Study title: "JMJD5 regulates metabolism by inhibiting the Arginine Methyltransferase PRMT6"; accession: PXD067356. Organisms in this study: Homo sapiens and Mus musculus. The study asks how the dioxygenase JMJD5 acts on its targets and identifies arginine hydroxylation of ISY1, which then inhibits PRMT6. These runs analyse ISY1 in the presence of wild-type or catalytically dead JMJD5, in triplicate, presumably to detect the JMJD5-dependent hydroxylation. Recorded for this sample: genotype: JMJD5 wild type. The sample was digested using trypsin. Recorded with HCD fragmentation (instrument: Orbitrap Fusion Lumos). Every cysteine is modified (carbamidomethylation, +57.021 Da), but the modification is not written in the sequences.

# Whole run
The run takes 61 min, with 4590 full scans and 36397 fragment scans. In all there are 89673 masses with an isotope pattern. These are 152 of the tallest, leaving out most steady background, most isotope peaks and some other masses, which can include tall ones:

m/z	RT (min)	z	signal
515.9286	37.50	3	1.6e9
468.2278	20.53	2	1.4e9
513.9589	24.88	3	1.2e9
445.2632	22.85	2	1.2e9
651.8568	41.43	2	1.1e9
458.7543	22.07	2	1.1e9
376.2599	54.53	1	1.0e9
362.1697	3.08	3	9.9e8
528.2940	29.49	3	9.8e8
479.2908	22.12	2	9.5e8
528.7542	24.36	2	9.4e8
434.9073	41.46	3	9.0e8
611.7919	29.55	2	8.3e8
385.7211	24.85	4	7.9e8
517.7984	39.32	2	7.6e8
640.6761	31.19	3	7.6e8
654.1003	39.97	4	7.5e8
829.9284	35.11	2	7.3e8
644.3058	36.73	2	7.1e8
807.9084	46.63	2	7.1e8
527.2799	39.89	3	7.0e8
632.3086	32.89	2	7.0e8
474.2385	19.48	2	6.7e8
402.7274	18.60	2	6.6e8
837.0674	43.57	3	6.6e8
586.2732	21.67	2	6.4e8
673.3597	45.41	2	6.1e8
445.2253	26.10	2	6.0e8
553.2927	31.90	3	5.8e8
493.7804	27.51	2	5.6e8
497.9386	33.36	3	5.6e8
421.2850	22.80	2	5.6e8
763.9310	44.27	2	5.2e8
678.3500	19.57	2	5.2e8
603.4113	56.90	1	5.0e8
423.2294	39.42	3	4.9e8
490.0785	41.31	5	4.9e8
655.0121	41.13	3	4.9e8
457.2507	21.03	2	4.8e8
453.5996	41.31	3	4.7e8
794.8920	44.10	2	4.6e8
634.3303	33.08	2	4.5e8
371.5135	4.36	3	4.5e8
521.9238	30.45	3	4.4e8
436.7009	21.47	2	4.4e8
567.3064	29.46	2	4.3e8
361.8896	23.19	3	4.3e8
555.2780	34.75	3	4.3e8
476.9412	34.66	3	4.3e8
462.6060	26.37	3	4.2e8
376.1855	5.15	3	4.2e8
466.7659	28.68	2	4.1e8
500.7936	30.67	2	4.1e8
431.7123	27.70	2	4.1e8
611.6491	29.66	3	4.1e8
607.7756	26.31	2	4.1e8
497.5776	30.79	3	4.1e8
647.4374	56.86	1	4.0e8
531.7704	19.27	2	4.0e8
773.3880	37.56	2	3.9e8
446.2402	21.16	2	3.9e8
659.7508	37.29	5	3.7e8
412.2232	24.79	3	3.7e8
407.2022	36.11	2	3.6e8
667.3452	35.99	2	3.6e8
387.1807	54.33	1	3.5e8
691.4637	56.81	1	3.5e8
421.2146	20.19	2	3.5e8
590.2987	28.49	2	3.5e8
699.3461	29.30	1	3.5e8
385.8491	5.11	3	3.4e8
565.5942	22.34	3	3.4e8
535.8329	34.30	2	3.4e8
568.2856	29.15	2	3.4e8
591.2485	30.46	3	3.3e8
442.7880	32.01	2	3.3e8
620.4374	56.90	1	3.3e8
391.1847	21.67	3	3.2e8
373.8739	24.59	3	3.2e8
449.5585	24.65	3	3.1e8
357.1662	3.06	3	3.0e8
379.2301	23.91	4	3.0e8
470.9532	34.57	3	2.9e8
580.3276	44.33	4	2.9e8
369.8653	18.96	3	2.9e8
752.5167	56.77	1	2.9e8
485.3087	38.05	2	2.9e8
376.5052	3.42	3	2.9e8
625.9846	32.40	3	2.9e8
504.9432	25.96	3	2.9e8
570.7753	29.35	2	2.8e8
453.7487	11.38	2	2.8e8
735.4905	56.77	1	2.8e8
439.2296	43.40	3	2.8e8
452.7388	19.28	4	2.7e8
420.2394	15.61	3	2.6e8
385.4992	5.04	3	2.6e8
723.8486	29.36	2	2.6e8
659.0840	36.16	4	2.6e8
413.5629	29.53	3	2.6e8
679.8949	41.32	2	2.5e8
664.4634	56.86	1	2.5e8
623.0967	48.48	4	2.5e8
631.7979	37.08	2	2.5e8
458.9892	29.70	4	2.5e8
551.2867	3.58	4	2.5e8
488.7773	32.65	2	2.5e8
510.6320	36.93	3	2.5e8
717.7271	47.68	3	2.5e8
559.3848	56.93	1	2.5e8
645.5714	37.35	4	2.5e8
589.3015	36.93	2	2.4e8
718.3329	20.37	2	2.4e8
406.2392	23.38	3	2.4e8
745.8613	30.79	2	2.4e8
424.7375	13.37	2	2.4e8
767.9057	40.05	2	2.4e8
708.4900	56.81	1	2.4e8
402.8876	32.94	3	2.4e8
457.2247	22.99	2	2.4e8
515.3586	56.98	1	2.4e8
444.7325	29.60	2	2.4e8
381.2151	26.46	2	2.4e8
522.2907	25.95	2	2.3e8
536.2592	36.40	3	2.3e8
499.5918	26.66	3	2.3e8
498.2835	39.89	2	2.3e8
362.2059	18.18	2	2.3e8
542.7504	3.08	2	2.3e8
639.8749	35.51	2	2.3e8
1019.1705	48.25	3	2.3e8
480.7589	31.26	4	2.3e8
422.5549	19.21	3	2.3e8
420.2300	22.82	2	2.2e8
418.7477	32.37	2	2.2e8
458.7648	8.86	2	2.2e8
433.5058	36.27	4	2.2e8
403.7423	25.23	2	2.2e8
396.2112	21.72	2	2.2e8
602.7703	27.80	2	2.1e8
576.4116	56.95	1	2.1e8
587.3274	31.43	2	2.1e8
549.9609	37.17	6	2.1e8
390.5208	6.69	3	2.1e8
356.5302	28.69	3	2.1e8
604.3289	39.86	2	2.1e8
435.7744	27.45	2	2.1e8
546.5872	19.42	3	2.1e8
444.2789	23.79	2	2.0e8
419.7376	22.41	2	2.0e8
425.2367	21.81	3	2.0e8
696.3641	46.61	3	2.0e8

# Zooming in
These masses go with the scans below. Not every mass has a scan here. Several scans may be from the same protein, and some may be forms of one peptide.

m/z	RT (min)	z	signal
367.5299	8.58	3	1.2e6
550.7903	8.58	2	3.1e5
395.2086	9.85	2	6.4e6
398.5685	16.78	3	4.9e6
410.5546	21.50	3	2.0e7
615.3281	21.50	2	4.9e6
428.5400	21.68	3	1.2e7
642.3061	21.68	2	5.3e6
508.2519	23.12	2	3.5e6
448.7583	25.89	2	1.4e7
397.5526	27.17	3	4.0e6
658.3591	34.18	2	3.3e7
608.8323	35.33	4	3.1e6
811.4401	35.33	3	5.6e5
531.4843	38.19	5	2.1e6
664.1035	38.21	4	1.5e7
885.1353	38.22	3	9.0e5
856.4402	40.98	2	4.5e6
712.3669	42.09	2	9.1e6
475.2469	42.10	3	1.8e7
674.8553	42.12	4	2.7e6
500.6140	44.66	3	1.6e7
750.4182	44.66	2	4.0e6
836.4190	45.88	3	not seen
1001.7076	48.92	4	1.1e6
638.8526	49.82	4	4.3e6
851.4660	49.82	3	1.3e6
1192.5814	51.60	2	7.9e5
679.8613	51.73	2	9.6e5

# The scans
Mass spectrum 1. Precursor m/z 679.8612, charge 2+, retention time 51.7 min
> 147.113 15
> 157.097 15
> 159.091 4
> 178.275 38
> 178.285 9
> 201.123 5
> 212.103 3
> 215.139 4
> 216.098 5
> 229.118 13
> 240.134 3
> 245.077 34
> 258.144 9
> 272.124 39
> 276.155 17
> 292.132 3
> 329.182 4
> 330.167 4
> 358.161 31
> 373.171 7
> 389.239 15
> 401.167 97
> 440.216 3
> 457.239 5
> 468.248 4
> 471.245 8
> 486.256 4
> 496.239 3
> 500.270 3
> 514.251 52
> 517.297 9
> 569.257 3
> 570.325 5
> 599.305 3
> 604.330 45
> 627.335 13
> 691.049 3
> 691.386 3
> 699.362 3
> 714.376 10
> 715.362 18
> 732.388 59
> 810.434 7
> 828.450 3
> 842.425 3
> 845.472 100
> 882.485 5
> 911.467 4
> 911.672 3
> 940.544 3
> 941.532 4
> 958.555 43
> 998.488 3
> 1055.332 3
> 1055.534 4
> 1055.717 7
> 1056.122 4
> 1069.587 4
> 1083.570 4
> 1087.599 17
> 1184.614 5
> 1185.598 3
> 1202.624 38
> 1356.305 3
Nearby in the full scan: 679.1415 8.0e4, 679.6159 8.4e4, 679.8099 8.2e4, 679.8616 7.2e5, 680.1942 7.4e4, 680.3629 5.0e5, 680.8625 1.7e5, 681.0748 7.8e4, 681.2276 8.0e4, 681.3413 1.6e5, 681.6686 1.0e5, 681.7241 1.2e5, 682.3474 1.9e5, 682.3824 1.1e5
Candidate peptides:
1. (carb)-LDELLQSQIEK	0.90
From: PMS1 protein homolog 1 (PMS1, P54277)
Labelled peaks:
147.113 y1
157.097 b1
216.098 internal QS
245.077 internal DE
258.144 y2-H2O
272.124 b2
276.155 y2
329.182 internal LQS
358.161 internal DEL
373.171 a3
389.239 y3
401.167 b3
457.239 internal LQSQ
471.245 internal DELL
486.256 a4
496.239 b4-H2O
500.270 y4-NH3
514.251 b4
517.297 y4
604.330 y5
627.335 b5
714.376 y6-H2O
715.362 y6-NH3
732.388 y6
828.450 y7-NH3
842.425 b7
845.472 y7
940.544 y8-H2O
941.532 y8-NH3
958.555 y8
1069.587 y9-H2O
1083.570 b9
1087.599 y9
1184.614 y10-H2O
1185.598 y10-NH3
1202.624 y10

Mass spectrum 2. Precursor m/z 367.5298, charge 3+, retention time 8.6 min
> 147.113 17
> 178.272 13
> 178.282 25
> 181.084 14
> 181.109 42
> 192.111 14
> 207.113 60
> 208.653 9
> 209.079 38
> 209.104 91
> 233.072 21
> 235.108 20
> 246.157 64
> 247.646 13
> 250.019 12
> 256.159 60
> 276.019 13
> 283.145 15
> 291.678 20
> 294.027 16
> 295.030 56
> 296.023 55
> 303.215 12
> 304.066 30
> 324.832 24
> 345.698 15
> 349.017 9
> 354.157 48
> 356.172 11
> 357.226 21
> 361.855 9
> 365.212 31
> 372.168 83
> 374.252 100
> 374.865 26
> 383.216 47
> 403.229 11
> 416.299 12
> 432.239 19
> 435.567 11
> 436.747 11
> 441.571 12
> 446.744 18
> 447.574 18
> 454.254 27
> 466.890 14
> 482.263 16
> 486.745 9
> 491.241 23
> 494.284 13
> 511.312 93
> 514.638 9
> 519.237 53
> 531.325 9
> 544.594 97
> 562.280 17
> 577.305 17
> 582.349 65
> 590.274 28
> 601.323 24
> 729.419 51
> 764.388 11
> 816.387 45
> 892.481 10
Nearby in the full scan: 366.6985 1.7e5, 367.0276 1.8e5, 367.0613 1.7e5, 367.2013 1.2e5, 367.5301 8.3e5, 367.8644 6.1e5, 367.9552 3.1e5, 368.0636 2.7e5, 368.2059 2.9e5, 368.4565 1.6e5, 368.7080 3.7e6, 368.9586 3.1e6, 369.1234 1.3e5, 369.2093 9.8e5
Candidate peptides:
1. HAYFAHARK	0.99
From: Crooked neck-like protein 1 (CRNKL1, Q9BZJ0)
Labelled peaks:
147.113 y1
181.109 a2
207.113 internal AY-CO
209.104 b2
235.108 internal AY
247.646 y4-NH3(2+)
256.159 y4(2+)
291.678 y5(2+)
303.215 y2
354.157 b3-H2O
356.172 internal FAH
357.226 y3-NH3
361.855 precursor-NH3(3+)
365.212 y6(2+)
372.168 b3
374.252 y3
446.744 y7(2+)
482.263 y8(2+)
491.241 a4
494.284 y4-NH3
511.312 y4
519.237 b4
562.280 a5
582.349 y5
590.274 b5
729.419 y6
892.481 y7

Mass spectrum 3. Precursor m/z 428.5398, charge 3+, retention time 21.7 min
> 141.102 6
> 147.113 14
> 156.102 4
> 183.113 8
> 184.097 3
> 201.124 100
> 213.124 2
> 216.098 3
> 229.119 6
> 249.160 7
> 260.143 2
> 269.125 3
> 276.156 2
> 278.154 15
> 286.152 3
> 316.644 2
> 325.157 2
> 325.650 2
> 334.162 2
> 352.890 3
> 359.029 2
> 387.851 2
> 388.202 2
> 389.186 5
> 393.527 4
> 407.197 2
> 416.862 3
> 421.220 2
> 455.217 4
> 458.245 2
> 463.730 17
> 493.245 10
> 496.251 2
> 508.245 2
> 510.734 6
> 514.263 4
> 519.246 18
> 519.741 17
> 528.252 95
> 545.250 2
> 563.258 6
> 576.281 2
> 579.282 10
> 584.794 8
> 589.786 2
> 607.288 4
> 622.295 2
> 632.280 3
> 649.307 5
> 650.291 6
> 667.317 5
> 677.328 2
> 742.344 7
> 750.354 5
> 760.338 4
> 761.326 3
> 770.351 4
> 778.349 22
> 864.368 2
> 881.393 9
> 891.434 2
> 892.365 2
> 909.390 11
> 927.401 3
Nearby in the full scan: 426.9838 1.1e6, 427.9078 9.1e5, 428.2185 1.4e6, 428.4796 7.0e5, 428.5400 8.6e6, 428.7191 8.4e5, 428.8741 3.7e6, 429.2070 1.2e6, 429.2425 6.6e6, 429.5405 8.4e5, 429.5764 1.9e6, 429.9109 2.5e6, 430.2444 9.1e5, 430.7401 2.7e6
Candidate peptides:
1. DLERYNSQMK	0.99
From: PMS1 protein homolog 1 (PMS1, P54277)
Labelled peaks:
147.113 y1
201.124 a2
216.098 internal SQ
229.119 b2
260.143 y2-H2O
278.154 y2
286.152 internal ER
388.202 y3-H2O
389.186 y3-NH3
455.217 y7-NH3(2+)
463.730 y7(2+)
493.245 y4
496.251 b4-H2O
514.263 b4
519.246 y8-H2O(2+)
519.741 y8-NH3(2+)
528.252 y8(2+)
563.258 internal ERYN
576.281 y9-NH3(2+)
584.794 y9(2+)
607.288 y5
677.328 b5
770.351 y6

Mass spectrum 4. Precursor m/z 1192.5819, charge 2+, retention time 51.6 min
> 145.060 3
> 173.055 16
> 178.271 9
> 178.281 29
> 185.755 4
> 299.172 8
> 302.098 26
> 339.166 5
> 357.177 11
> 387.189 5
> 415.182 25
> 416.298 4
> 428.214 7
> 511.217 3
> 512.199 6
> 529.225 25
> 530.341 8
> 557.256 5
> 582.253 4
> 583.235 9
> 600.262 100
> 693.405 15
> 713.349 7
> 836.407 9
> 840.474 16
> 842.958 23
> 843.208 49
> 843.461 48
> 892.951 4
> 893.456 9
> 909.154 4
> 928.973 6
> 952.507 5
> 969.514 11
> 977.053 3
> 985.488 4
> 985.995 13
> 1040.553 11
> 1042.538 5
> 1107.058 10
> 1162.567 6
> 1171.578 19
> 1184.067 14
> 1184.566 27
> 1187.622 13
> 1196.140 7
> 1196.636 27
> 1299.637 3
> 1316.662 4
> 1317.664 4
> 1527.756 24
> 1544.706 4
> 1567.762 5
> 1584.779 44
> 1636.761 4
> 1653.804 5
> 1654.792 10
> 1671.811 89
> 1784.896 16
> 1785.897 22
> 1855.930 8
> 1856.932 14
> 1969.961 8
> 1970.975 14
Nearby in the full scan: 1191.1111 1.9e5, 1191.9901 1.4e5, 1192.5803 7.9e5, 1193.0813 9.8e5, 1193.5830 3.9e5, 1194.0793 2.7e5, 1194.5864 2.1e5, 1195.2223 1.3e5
Candidate peptides:
1. (carb)-EELNAISGPNEFAEFYNRLK	0.90
From: Splicing factor 3A subunit 3 (SF3A3, Q12874)
Labelled peaks:
145.060 a1
173.055 b1
299.172 internal LNA
302.098 b2
339.166 internal ELN-H2O
357.177 internal ELN
387.189 a3
415.182 b3
416.298 y3
428.214 internal ELNA
511.217 b4-H2O
512.199 b4-NH3
529.225 b4
530.341 y4
582.253 b5-H2O
583.235 b5-NH3
600.262 b5
693.405 y5
713.349 b6
836.407 y14(2+)
840.474 y6
892.951 y15(2+)
969.514 y7
985.488 y17(2+)
1040.553 y8
1184.067 precursor-NH3(2+)
1184.566 precursor-NH3(2+) isotope
1187.622 y9
1299.637 y10-NH3
1316.662 y10
1317.664 y10 isotope
1527.756 y12
1567.762 y13-NH3
1584.779 y13
1653.804 y14-H2O
1654.792 y14-NH3
1671.811 y14
1784.896 y15
1785.897 y15 isotope
1855.930 y16
1856.932 y16 isotope
1969.961 y17
1970.975 y17 isotope

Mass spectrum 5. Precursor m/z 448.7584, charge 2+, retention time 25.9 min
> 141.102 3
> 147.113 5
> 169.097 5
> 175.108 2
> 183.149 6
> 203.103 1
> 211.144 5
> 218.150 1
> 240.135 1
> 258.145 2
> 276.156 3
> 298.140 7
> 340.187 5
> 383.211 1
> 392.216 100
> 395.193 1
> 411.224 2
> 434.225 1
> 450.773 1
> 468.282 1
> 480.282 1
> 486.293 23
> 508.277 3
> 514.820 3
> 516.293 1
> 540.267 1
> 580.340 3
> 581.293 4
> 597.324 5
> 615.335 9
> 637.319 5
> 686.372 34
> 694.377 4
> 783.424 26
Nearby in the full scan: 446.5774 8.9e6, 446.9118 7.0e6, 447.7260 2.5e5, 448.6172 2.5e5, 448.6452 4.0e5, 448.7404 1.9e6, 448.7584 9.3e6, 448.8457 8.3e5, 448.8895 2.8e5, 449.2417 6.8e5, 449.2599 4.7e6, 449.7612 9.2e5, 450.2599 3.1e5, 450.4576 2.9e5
Candidate peptides:
1. LPAEPLEK	0.99
From: PMS1 protein homolog 1 (PMS1, P54277)
Labelled peaks:
141.102 internal PA-CO
147.113 y1
169.097 internal PA
183.149 a2
211.144 b2
258.145 y2-H2O
276.156 y2
298.140 internal PAE
340.187 internal EPL
383.211 y7-H2O(2+)
392.216 y7(2+)
395.193 internal PAEP
411.224 b4
468.282 y4-H2O
480.282 a5
486.293 y4
508.277 b5
597.324 y5-H2O
615.335 y5
637.319 internal PAEPLE
686.372 y6
783.424 y7

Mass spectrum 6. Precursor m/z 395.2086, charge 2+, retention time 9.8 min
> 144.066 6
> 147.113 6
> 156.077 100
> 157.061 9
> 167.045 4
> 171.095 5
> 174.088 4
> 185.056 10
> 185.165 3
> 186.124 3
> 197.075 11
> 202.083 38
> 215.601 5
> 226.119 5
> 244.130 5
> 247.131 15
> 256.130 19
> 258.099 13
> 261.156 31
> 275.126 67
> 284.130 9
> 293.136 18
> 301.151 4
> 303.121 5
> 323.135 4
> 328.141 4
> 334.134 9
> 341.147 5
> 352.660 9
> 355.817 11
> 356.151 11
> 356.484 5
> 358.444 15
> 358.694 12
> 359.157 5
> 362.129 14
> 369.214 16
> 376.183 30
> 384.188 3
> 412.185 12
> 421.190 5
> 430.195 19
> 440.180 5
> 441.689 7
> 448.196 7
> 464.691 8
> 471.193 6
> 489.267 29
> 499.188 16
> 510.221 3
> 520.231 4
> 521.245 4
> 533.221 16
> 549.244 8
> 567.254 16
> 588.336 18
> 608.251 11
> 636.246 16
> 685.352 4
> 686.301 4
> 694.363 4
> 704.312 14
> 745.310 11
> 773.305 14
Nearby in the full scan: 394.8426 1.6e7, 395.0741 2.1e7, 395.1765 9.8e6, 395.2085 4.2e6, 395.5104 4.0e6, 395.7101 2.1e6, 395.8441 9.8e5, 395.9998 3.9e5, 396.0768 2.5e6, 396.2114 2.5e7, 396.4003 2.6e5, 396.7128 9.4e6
Candidate peptides:
1. SNVIDNK	0.99
From: PMS1 protein homolog 1 (PMS1, P54277)
Labelled peaks:
147.113 y1
174.088 a2
185.056 b2-NH3
202.083 b2
244.130 y2-NH3
261.156 y2
301.151 b3
359.157 y3-NH3
376.183 y3
489.267 y4
588.336 y5
685.352 y6-NH3

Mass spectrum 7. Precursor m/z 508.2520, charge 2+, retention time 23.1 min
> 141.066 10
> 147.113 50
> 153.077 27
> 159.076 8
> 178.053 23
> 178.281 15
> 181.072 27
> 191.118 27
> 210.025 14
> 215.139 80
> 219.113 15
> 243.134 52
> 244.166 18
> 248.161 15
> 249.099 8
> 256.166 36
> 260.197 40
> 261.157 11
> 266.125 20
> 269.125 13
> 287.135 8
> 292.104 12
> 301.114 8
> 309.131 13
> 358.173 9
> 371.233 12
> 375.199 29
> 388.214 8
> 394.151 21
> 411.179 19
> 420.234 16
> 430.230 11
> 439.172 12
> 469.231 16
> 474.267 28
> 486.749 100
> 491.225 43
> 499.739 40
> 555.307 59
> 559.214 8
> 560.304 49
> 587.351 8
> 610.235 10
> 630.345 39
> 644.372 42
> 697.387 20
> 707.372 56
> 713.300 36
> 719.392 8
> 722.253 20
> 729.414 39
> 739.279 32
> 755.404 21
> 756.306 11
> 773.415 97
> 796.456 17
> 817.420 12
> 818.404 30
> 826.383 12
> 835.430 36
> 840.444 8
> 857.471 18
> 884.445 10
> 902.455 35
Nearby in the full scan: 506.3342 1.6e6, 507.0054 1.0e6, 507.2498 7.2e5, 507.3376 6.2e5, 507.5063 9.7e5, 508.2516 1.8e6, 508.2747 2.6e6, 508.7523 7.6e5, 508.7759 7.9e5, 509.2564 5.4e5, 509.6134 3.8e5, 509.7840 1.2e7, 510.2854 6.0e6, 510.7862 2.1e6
Candidate peptides:
1. (carb)-HQFGNEIK	0.90
From: PMS1 protein homolog 1 (PMS1, P54277)
Labelled peaks:
147.113 y1
153.077 a1
181.072 b1
260.197 y2
292.104 b2-NH3
301.114 internal GNE
309.131 b2
371.233 y3-H2O
439.172 b3-NH3
499.739 precursor-NH3(2+)
560.304 y5
610.235 b5-NH3
707.372 y6
739.279 b6-NH3
756.306 b6
817.420 y7-H2O
818.404 y7-NH3
835.430 y7

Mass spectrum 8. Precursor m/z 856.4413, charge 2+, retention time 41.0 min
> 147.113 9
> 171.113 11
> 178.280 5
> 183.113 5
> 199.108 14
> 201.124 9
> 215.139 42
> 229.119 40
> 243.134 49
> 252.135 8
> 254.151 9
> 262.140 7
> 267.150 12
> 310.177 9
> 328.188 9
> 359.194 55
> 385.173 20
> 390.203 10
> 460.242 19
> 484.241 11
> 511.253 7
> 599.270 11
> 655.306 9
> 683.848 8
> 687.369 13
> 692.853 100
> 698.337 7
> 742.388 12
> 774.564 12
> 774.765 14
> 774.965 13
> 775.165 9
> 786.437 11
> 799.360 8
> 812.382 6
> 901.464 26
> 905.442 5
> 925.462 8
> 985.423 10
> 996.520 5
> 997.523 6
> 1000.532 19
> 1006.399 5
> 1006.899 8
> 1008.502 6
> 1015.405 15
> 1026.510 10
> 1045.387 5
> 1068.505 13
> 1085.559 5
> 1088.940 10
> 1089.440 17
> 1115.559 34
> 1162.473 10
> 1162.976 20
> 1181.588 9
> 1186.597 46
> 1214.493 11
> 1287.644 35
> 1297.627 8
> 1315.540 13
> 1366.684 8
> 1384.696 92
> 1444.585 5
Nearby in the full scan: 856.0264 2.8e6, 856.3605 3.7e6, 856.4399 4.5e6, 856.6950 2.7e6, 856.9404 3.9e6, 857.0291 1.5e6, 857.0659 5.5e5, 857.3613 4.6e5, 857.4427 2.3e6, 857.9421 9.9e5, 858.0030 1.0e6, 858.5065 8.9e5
Candidate peptides:
1. IDVPTADVDVNLTPDK	0.99
From: PMS1 protein homolog 1 (PMS1, P54277)
Labelled peaks:
147.113 y1
171.113 internal PT-CO
199.108 internal PT
201.124 a2
215.139 internal LT
229.119 b2
262.140 y2
310.177 b3-H2O
328.188 b3
359.194 y3
385.173 internal PTAD
460.242 y4
484.241 internal PTADV
599.270 internal PTADVD
683.848 y13-H2O(2+)
687.369 y6
692.853 y13(2+)
742.388 y14(2+)
786.437 y7
901.464 y8
1000.532 y9
1115.559 y10
1186.597 y11
1287.644 y12
1366.684 y13-H2O
1384.696 y13
Probably mixed in: LEFFGFEDHETGGDEGGSGSSNYK/3 at m/z 856.03, with b2 243.134, b3 390.203, y4 511.253, y6 655.306, y8 799.360, y10 985.423, y13 1214.493, y14 1315.540, y15 1444.585

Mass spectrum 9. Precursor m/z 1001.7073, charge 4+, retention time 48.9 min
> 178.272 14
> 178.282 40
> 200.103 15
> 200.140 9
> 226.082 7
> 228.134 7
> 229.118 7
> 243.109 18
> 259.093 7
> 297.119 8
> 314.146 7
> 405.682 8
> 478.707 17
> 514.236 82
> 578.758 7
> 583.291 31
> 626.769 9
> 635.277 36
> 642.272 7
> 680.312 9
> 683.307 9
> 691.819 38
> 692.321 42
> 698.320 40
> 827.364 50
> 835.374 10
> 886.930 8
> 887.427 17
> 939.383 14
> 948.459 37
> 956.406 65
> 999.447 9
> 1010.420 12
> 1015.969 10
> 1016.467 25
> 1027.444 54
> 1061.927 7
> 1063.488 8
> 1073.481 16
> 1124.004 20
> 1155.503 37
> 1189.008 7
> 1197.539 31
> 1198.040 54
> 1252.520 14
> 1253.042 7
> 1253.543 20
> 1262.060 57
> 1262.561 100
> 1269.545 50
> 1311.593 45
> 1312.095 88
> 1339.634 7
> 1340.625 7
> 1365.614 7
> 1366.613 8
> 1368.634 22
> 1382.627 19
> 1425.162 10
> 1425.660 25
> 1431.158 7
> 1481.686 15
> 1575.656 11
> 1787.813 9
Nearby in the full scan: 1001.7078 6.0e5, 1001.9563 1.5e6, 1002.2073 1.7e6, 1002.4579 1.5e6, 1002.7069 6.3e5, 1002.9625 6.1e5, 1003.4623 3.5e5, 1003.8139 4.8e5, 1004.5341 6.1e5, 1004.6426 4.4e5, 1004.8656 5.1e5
Candidate peptides:
1. (carb)-ARENPSEEAQNLVEFTDEEGYGRYLDLHDCYLK	0.70
From: Splicing factor 3A subunit 3 (SF3A3, Q12874), if the peptide is right
Labelled peaks:
200.103 internal AQ
200.140 internal NL-CO
228.134 internal NL
229.118 internal VE
243.109 internal QN
259.093 internal EE
314.146 internal AQN
478.707 b8(2+)
514.236 b4
583.291 y4
626.769 b11-NH3(2+)
635.277 b11(2+)
642.272 internal PSEEAQ
680.312 b6-H2O
683.307 b12-NH3(2+)
691.819 b12(2+)
692.321 b12(2+) isotope
698.320 b6
827.364 b7
835.374 y6
886.930 y14(2+)
887.427 y14(2+) isotope
939.383 b8-NH3
948.459 y7
956.406 b8
999.447 a9
1010.420 b9-NH3
1015.969 y16(2+)
1027.444 b9
1063.488 y8
1073.481 y17(2+)
1124.004 y18(2+)
1155.503 b10
1197.539 y19(2+)
1198.040 y19(2+) isotope
1252.520 b11-NH3
1253.543 y20-NH3(2+)
1262.060 y20(2+)
1262.561 y20(2+) isotope
1269.545 b11
1311.593 y21(2+)
1312.095 y21(2+) isotope
1339.634 y10
1365.614 b12-NH3
1366.613 b12-NH3 isotope
1382.627 b12
1425.162 y23(2+)
1425.660 y23(2+) isotope
1481.686 b13

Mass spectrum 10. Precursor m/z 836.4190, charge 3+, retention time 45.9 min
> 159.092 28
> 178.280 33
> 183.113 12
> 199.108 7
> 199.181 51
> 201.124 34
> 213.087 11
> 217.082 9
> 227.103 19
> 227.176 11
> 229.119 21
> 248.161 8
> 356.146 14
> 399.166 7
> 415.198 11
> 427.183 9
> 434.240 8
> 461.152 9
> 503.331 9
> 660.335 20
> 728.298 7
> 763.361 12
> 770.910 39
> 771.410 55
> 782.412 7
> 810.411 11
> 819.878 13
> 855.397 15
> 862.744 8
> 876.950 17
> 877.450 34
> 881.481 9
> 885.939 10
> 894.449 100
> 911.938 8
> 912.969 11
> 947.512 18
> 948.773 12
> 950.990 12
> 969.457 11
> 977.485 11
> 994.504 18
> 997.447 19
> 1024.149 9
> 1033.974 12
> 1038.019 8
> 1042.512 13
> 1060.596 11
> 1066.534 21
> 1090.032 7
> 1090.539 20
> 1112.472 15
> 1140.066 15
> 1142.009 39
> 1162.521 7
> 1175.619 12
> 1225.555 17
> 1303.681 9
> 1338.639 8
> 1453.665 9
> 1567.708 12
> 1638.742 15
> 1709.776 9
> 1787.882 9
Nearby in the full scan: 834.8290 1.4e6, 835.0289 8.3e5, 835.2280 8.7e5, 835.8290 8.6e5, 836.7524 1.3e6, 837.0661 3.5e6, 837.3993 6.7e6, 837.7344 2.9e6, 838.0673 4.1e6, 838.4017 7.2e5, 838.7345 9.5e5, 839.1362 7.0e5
Candidate peptides:
1. EVFGSSLPSNWQDISLEDSRLK	0.99
From: Large ribosomal subunit protein mL50 (MRPL50, Q8N5N7)
Labelled peaks:
159.092 imm W
201.124 a2
229.119 b2
415.198 b4-H2O
503.331 y4
728.298 internal PSNWQD
885.939 y15-NH3(2+)
894.449 y15(2+)
947.512 y8
950.990 y16(2+)
994.504 y17(2+)
1038.019 y18(2+)
1060.596 y9
1066.534 y19(2+)
1140.066 y20(2+)
1175.619 y10
1303.681 y11
1787.882 y15

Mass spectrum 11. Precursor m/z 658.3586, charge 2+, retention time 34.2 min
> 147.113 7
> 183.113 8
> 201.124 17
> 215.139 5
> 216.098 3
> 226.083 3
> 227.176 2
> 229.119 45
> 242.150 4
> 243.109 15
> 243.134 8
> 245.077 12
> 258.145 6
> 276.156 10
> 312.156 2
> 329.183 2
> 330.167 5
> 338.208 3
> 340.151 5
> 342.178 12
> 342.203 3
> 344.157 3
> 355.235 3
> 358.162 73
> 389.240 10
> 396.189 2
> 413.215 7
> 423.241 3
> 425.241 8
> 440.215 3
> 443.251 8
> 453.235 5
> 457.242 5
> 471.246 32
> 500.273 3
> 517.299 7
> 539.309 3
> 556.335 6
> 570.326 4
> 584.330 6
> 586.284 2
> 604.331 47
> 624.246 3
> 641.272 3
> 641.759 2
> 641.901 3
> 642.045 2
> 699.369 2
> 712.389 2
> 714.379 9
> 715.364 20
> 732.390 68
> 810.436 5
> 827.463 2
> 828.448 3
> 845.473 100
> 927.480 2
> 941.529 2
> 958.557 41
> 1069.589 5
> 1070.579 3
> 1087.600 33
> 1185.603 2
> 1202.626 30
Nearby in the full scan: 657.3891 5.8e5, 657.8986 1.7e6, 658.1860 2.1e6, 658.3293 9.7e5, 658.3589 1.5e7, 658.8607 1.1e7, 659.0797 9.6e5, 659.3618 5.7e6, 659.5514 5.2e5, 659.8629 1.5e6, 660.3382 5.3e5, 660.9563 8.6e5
Compared with scan 1, this peptide measures about 43.01 Da lighter. Shared peaks include scan 1's y3, y4, y5, y6, y7, y8, y9 and y10. Moved by the same mass: scan 1's b2 to 229.119, b3 to 358.162, b4 to 471.246, b5 to 584.330.
Candidate peptides:
1. LDELLQSQIEK	0.99
From: PMS1 protein homolog 1 (PMS1, P54277)
Labelled peaks:
147.113 y1
201.124 a2
215.139 internal EL-CO
216.098 internal QS
227.176 internal LL
229.119 b2
242.150 internal LQ
243.134 internal EL
245.077 internal DE
258.145 y2-H2O
276.156 y2
329.183 internal LQS
330.167 a3
340.151 b3-H2O
344.157 internal QSQ
355.235 internal LLQ
358.162 b3
389.240 y3
423.241 y7(2+)
443.251 a4
453.235 b4-H2O
457.242 internal LQSQ
471.246 b4
500.273 y4-NH3
517.299 y4
556.335 a5
584.330 b5
604.331 y5
712.389 b6
714.379 y6-H2O
715.364 y6-NH3
732.390 y6
827.463 y7-H2O
828.448 y7-NH3
845.473 y7
927.480 b8
941.529 y8-NH3
958.557 y8
1069.589 y9-H2O
1070.579 y9-NH3
1087.600 y9
1185.603 y10-NH3
1202.626 y10

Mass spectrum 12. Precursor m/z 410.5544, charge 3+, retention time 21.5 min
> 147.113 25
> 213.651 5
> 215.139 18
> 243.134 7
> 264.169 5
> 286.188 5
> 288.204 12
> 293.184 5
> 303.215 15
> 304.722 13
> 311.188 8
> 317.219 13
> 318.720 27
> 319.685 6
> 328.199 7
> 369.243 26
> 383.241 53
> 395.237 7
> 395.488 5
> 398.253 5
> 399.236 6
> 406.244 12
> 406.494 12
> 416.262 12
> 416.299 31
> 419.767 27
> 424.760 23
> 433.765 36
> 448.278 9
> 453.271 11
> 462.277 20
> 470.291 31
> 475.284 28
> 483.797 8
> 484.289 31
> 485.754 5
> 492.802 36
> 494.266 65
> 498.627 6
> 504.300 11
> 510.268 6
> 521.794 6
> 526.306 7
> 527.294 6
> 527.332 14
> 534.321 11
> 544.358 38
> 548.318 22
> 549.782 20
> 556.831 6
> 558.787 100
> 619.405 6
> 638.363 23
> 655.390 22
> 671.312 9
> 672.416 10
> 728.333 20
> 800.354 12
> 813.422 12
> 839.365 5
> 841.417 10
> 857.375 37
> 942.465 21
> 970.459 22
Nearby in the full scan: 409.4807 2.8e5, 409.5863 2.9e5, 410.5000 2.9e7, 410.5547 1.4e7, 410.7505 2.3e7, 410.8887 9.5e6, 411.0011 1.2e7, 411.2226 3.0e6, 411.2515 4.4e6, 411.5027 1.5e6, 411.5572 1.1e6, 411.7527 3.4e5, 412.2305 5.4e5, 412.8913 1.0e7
Candidate peptides:
1. IEVRDNGEGIK	0.99
From: PMS1 protein homolog 1 (PMS1, P54277)
Labelled peaks:
147.113 y1
215.139 a2
243.134 b2
317.219 y3
485.754 y9-NH3(2+)
494.266 y9(2+)
549.782 y10-H2O(2+)
558.787 y10(2+)
942.465 a9
970.459 b9

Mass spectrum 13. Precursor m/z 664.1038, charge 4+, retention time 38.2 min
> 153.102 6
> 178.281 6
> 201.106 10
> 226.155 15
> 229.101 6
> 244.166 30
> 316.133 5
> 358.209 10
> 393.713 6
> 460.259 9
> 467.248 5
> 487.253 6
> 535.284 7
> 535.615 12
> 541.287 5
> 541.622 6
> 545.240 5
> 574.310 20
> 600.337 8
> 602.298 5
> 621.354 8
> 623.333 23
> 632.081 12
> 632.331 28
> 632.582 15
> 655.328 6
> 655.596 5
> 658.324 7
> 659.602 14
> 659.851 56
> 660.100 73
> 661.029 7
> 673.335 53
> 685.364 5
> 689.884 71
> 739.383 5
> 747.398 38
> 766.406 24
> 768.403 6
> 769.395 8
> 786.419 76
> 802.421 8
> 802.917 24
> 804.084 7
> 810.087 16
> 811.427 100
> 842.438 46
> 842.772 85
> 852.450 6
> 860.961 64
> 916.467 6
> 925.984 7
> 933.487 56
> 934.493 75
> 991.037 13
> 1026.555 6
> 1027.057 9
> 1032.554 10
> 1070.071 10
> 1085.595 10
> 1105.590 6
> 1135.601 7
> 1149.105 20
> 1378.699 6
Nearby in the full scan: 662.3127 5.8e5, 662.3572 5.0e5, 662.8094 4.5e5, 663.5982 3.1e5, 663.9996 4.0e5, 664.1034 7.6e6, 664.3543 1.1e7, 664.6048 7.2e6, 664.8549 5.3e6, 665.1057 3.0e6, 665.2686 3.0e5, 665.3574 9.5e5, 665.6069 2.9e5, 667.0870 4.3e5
Candidate peptides:
1. KPMSASALFVQDHRPQFLIENPK	0.99
From: PMS1 protein homolog 1 (PMS1, P54277)
Labelled peaks:
201.106 internal PM-CO
226.155 b2
229.101 internal PM
244.166 y2
316.133 internal PMS
358.209 y3
393.713 b8(2+)
460.259 y11(3+)
467.248 b9(2+)
487.253 y4
541.287 y13(3+)
541.622 y13(3+) isotope
545.240 internal PMSASA
574.310 y14(3+)
600.337 y5
602.298 b6
621.354 y10(2+)
623.333 y15(3+)
632.081 y22(4+)
632.331 y22(4+) isotope
632.582 y22(4+) 2nd isotope
655.328 b7-H2O
659.602 precursor-H2O(4+)
659.851 precursor-NH3(4+)
660.100 precursor-NH3(4+) isotope
661.029 y16(3+)
673.335 b7
685.364 b18(3+)
689.884 y11(2+)
747.398 y12(2+)
766.406 y20(3+)
768.403 b8-H2O
769.395 b8-NH3
786.419 b8
802.421 y13-H2O(2+)
802.917 y13-NH3(2+)
804.084 b21(3+)
810.087 y21(3+)
811.427 y13(2+)
842.438 y22(3+)
842.772 y22(3+) isotope
852.450 y14-NH3(2+)
860.961 y14(2+)
916.467 b9-NH3
925.984 y15-NH3(2+)
933.487 b9
934.493 y15(2+)
991.037 y16(2+)
1026.555 y17(2+)
1027.057 y17(2+) isotope
1032.554 b10
1070.071 y18(2+)
1085.595 y9
1105.590 y19(2+)
1149.105 y20(2+)

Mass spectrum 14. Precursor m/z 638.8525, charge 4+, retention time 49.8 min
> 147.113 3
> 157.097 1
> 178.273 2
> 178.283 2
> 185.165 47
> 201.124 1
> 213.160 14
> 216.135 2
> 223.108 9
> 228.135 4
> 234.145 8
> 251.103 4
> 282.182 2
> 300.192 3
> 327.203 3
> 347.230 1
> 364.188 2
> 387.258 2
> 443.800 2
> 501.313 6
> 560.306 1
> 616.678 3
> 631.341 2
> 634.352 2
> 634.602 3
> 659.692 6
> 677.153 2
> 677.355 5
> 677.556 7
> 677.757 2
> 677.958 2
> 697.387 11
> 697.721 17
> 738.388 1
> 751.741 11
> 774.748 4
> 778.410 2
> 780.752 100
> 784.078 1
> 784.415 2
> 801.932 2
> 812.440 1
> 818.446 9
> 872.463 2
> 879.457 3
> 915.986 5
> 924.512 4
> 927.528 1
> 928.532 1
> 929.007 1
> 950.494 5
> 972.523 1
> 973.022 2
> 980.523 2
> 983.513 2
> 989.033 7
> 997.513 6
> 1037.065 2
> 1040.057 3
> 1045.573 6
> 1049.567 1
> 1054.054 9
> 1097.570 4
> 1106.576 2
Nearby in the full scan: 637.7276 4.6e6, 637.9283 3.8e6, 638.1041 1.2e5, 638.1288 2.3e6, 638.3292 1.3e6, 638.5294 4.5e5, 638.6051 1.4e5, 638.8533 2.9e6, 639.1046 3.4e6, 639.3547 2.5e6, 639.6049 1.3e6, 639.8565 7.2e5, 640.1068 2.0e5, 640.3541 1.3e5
Candidate peptides:
1. VISYLEGEAVRLSRQLPMYLSK	0.90
From: PMS1 protein homolog 1 (PMS1, P54277)
Labelled peaks:
147.113 y1
185.165 a2
201.124 internal IS
213.160 b2
216.135 y2-H2O
223.108 internal SY-CO
234.145 y2
251.103 internal SY
282.182 b3-H2O
300.192 b3
347.230 y3
364.188 internal ISY
616.678 y16(3+)
634.352 precursor-H2O(4+)
634.602 precursor-NH3(4+)
659.692 y17(3+)
697.387 y18(3+)
697.721 y18(3+) isotope
738.388 y6
751.741 y19(3+)
780.752 y20(3+)
818.446 y21(3+)
924.512 y16(2+)
980.523 y17-NH3(2+)
989.033 y17(2+)
1037.065 y18-NH3(2+)
1045.573 y18(2+)

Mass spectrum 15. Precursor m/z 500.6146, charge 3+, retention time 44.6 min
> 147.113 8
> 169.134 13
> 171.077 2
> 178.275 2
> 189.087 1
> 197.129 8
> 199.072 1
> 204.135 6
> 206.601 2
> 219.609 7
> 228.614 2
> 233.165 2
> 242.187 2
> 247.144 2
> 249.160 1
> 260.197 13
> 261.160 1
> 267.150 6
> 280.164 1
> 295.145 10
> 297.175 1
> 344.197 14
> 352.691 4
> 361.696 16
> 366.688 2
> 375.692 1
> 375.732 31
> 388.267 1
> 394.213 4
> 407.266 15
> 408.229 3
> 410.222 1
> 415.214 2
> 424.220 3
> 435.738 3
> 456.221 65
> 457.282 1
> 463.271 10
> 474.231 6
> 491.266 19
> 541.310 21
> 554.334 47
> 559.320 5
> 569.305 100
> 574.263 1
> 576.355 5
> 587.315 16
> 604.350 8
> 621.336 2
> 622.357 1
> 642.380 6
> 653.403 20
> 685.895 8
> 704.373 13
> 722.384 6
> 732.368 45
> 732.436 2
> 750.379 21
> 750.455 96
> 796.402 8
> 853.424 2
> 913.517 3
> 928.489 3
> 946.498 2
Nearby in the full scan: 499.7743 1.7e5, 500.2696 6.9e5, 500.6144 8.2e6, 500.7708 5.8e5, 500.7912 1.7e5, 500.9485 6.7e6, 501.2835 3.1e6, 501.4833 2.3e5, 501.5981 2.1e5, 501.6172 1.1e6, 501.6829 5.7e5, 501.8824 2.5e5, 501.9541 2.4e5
Candidate peptides:
1. ESTRLYPVFFLK	0.99
From: PMS1 protein homolog 1 (PMS1, P54277)
Labelled peaks:
147.113 y1
169.134 internal PV-CO
189.087 a2
197.129 internal PV
199.072 b2-H2O
204.135 y3(2+)
228.614 b4-H2O(2+)
233.165 internal FL-CO
242.187 y2-H2O
247.144 internal VF
260.197 y2
261.160 internal FL
267.150 internal FF-CO
295.145 internal FF
344.197 internal PVF
366.688 b6-H2O(2+)
375.692 b6(2+)
375.732 y6(2+)
394.213 internal VFF
407.266 y3
408.229 internal FFL
415.214 b7-H2O(2+)
424.220 b7(2+)
456.221 b4-H2O
474.231 b4
491.266 internal PVFF
554.334 y4
559.320 a5
569.305 b5-H2O
587.315 b5
604.350 internal PVFFL
642.380 y10(2+)
653.403 y5
685.895 y11(2+)
722.384 a6
732.368 b6-H2O
750.379 b6
750.455 y6
913.517 y7
928.489 b8-H2O
946.498 b8

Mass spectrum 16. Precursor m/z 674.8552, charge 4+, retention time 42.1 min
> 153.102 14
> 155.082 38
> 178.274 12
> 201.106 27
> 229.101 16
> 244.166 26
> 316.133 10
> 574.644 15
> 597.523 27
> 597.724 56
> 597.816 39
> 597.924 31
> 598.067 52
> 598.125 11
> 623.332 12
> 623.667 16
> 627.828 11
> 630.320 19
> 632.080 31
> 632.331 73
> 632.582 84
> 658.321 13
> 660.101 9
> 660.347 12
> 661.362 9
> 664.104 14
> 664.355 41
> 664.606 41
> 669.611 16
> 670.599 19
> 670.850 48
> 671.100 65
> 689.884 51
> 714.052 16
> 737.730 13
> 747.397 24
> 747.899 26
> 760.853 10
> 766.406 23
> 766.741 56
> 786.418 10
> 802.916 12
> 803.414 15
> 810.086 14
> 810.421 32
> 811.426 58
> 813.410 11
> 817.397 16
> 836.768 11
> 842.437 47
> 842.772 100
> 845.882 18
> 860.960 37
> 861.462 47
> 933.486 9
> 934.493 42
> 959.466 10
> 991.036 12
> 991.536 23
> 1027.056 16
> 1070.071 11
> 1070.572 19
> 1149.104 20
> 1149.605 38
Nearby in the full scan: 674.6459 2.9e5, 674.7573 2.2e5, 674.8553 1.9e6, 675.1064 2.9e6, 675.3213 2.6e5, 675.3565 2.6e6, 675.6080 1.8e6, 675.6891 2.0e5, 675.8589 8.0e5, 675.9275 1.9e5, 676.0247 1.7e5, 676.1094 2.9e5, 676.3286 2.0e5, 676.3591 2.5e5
Candidate peptides:
1. (carb)-KPMSASALFVQDHRPQFLIENPK	0.50
2. K(carb)PMSASALFVQDHRPQFLIENPK	0.10
Localization is not certain.
From: PMS1 protein homolog 1 (PMS1, P54277), if the peptide is right
Labelled peaks for the first candidate:
244.166 y2
316.133 internal PMS
623.332 y15(3+)
623.667 y15(3+) isotope
632.080 y22(4+)
632.331 y22(4+) isotope
632.582 y22(4+) 2nd isotope
670.599 precursor-NH3(4+)
670.850 precursor-NH3(4+) isotope
671.100 precursor-NH3(4+) 2nd isotope
689.884 y11(2+)
747.397 y12(2+)
747.899 y12(2+) isotope
766.406 y20(3+)
766.741 y20(3+) isotope
802.916 y13-NH3(2+)
803.414 y13-NH3(2+) isotope
810.086 y21(3+)
810.421 y21(3+) isotope
811.426 y13(2+)
842.437 y22(3+)
842.772 y22(3+) isotope
860.960 y14(2+)
861.462 y14(2+) isotope
934.493 y15(2+)
959.466 b9-NH3
991.036 y16(2+)
991.536 y16(2+) isotope
1070.071 y18(2+)
1070.572 y18(2+) isotope
1149.104 y20(2+)
1149.605 y20(2+) isotope

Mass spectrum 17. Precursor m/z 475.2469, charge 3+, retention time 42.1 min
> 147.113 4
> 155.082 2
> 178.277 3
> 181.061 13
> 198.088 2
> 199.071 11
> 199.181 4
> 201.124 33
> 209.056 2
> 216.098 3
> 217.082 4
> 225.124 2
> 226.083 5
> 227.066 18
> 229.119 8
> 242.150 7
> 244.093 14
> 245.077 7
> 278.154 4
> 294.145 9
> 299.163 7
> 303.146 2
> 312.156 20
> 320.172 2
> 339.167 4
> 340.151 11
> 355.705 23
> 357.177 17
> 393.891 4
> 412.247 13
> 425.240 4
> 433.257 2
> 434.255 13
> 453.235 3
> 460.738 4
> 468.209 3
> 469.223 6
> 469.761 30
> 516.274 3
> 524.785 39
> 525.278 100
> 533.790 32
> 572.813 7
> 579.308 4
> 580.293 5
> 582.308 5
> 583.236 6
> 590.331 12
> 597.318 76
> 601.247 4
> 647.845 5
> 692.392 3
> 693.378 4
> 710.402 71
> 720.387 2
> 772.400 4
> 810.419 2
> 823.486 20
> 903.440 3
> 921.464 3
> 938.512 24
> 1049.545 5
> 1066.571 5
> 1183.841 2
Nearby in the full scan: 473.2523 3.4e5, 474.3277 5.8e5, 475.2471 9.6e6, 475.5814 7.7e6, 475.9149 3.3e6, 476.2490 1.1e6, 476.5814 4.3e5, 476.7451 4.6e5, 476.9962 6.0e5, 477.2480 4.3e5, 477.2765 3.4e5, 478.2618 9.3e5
Candidate peptides:
1. EDIQDIIYRMK	0.99
From: PMS1 protein homolog 1 (PMS1, P54277)
Labelled peaks:
147.113 y1
201.124 internal DI-CO
216.098 internal QD-CO
217.082 a2
227.066 b2-H2O
229.119 internal DI
242.150 internal IQ
244.093 internal QD
245.077 b2
278.154 y2
299.163 y4(2+)
320.172 internal YR
340.151 b3-H2O
355.705 y5(2+)
357.177 internal DIQ
393.891 y9(3+)
412.247 y6(2+)
433.257 internal IYR
434.255 y3
468.209 b4-H2O
469.761 y7(2+)
524.785 y8-H2O(2+)
525.278 y8-NH3(2+)
533.790 y8(2+)
579.308 y4-H2O
580.293 y4-NH3
583.236 b5-H2O
590.331 y9(2+)
597.318 y4
601.247 b5
647.845 y10(2+)
693.378 y5-NH3
710.402 y5
823.486 y6
938.512 y7
1049.545 y8-NH3
1066.571 y8

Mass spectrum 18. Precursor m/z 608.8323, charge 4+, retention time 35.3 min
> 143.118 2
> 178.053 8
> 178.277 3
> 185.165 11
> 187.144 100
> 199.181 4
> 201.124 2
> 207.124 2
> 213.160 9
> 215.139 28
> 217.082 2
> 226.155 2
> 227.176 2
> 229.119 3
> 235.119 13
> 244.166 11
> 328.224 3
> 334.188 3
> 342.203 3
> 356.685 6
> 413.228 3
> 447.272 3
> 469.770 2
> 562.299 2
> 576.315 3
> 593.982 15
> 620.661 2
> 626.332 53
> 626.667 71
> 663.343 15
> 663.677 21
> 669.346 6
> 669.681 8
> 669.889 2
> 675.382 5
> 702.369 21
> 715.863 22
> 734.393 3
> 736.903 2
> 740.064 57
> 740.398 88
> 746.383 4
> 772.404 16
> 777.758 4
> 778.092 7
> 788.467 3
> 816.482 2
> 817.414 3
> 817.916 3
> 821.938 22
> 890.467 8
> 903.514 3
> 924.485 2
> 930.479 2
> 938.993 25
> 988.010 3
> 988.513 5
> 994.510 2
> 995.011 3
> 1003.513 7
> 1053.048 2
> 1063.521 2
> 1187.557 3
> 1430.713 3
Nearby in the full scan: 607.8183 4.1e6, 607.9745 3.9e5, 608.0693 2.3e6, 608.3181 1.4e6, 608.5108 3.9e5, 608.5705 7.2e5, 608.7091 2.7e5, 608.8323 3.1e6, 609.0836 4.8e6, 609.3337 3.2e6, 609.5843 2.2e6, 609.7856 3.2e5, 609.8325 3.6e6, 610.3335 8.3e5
Candidate peptides:
1. TLIVEPHVIPNRGPYPYNQPK	0.99
From: RNA helicase aquarius (AQR, O60306)
Labelled peaks:
185.165 internal IV-CO
187.144 a2
199.181 internal LI-CO
201.124 internal VE-CO
207.124 internal PH-CO
213.160 internal IV
215.139 b2
226.155 y2-H2O
227.176 internal LI
229.119 internal VE
235.119 internal PH
244.166 y2
328.224 b3
334.188 internal PHV
342.203 internal IVE
447.272 internal PHVI
593.982 y15(3+)
626.332 y16(3+)
626.667 y16(3+) isotope
669.346 y17(3+)
669.681 y17(3+) isotope
702.369 y18(3+)
715.863 y12(2+)
740.064 y19(3+)
740.398 y19(3+) isotope
746.383 y6
772.404 y13(2+)
777.758 y20(3+)
778.092 y20(3+) isotope
821.938 y14(2+)
890.467 y15(2+)
930.479 y16-NH3(2+)
938.993 y16(2+)
994.510 y17-H2O(2+)
995.011 y17-NH3(2+)
1003.513 y17(2+)
1053.048 y18(2+)
1063.521 y9
1430.713 y12

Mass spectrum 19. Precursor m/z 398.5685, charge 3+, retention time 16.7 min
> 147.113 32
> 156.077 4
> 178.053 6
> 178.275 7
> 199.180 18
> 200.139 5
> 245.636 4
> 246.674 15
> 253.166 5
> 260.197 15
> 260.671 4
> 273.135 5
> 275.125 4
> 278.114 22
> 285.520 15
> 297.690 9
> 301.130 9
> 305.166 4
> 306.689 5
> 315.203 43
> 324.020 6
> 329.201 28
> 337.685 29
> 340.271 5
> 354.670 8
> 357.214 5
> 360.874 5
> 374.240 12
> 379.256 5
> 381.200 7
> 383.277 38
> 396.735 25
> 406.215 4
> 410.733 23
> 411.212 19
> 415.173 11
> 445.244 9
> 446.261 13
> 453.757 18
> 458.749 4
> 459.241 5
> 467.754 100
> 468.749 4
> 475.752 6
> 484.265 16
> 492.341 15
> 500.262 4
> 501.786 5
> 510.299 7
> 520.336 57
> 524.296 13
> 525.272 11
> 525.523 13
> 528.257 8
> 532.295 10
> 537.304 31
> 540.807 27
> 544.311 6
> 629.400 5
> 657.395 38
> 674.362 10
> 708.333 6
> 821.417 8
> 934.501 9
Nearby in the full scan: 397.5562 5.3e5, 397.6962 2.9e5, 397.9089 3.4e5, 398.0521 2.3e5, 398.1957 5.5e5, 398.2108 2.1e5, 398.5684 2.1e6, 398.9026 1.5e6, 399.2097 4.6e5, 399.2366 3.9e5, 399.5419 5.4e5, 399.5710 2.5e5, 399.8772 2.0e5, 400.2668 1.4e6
Candidate peptides:
1. LIRHHYNLK	0.99
From: PMS1 protein homolog 1 (PMS1, P54277)
Labelled peaks:
147.113 y1
199.180 a2
260.197 y2
260.671 b4(2+)
273.135 internal HY-CO
275.125 internal HH
278.114 internal YN
301.130 internal HY
329.201 b5(2+)
337.685 y5(2+)
357.214 y3-NH3
360.874 y8(3+)
374.240 y3
383.277 b3
406.215 y6(2+)
410.733 b6(2+)
415.173 internal HYN
458.749 b7-H2O(2+)
459.241 b7-NH3(2+)
467.754 b7(2+)
475.752 y7-NH3(2+)
484.265 y7(2+)
492.341 a4
520.336 b4
524.296 b8(2+)
528.257 internal HYNL
532.295 y8-NH3(2+)
537.304 y4
540.807 y8(2+)
544.311 internal IRHH
629.400 a5
657.395 b5
674.362 y5
934.501 b7

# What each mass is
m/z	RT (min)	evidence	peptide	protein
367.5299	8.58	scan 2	HAYFAHARK	CRNKL1
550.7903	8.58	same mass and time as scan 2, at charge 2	HAYFAHARK	CRNKL1
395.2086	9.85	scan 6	SNVIDNK	PMS1
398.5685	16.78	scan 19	LIRHHYNLK	PMS1
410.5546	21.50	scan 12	IEVRDNGEGIK	PMS1
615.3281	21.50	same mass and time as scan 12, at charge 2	IEVRDNGEGIK	PMS1
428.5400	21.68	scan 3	DLERYNSQMK	PMS1
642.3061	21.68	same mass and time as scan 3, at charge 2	DLERYNSQMK	PMS1
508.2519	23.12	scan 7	(carb)-HQFGNEIK	PMS1
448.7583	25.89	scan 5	LPAEPLEK	PMS1
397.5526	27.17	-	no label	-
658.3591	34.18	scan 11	LDELLQSQIEK	PMS1
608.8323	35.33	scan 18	TLIVEPHVIPNRGPYPYNQPK	AQR
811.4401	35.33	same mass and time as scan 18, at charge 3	TLIVEPHVIPNRGPYPYNQPK	AQR
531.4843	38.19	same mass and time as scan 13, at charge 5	KPMSASALFVQDHRPQFLIENPK	PMS1
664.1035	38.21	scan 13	KPMSASALFVQDHRPQFLIENPK	PMS1
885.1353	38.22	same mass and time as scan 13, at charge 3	KPMSASALFVQDHRPQFLIENPK	PMS1
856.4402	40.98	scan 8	IDVPTADVDVNLTPDK	PMS1
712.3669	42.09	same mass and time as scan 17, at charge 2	EDIQDIIYRMK	PMS1
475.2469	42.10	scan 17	EDIQDIIYRMK	PMS1
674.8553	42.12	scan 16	(carb)-KPMSASALFVQDHRPQFLIENPK (only a guess)	PMS1, if the peptide is right
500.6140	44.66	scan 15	ESTRLYPVFFLK	PMS1
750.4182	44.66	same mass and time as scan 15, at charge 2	ESTRLYPVFFLK	PMS1
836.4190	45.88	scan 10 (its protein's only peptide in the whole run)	EVFGSSLPSNWQDISLEDSRLK	MRPL50 (rests on one peptide)
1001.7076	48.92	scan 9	(carb)-ARENPSEEAQNLVEFTDEEGYGRYLDLHDCYLK (uncertain)	SF3A3, if the peptide is right
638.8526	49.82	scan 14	VISYLEGEAVRLSRQLPMYLSK	PMS1
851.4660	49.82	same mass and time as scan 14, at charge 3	VISYLEGEAVRLSRQLPMYLSK	PMS1
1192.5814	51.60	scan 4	(carb)-EELNAISGPNEFAEFYNRLK	SF3A3
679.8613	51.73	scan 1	(carb)-LDELLQSQIEK	PMS1

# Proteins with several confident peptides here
- Scans 1, 3, 5, 6, 7, 8, 11, 12, 13, 14, 15, 17 and 19: 12 peptides of PMS1 protein homolog 1 (PMS1, P54277). These scans cover residues 52-62, 275-283, 287-314, 550-556, 573-595, 627-636, 678-688, 767-774 and 873-913 of its 932 residues. Scan 16 may belong here too.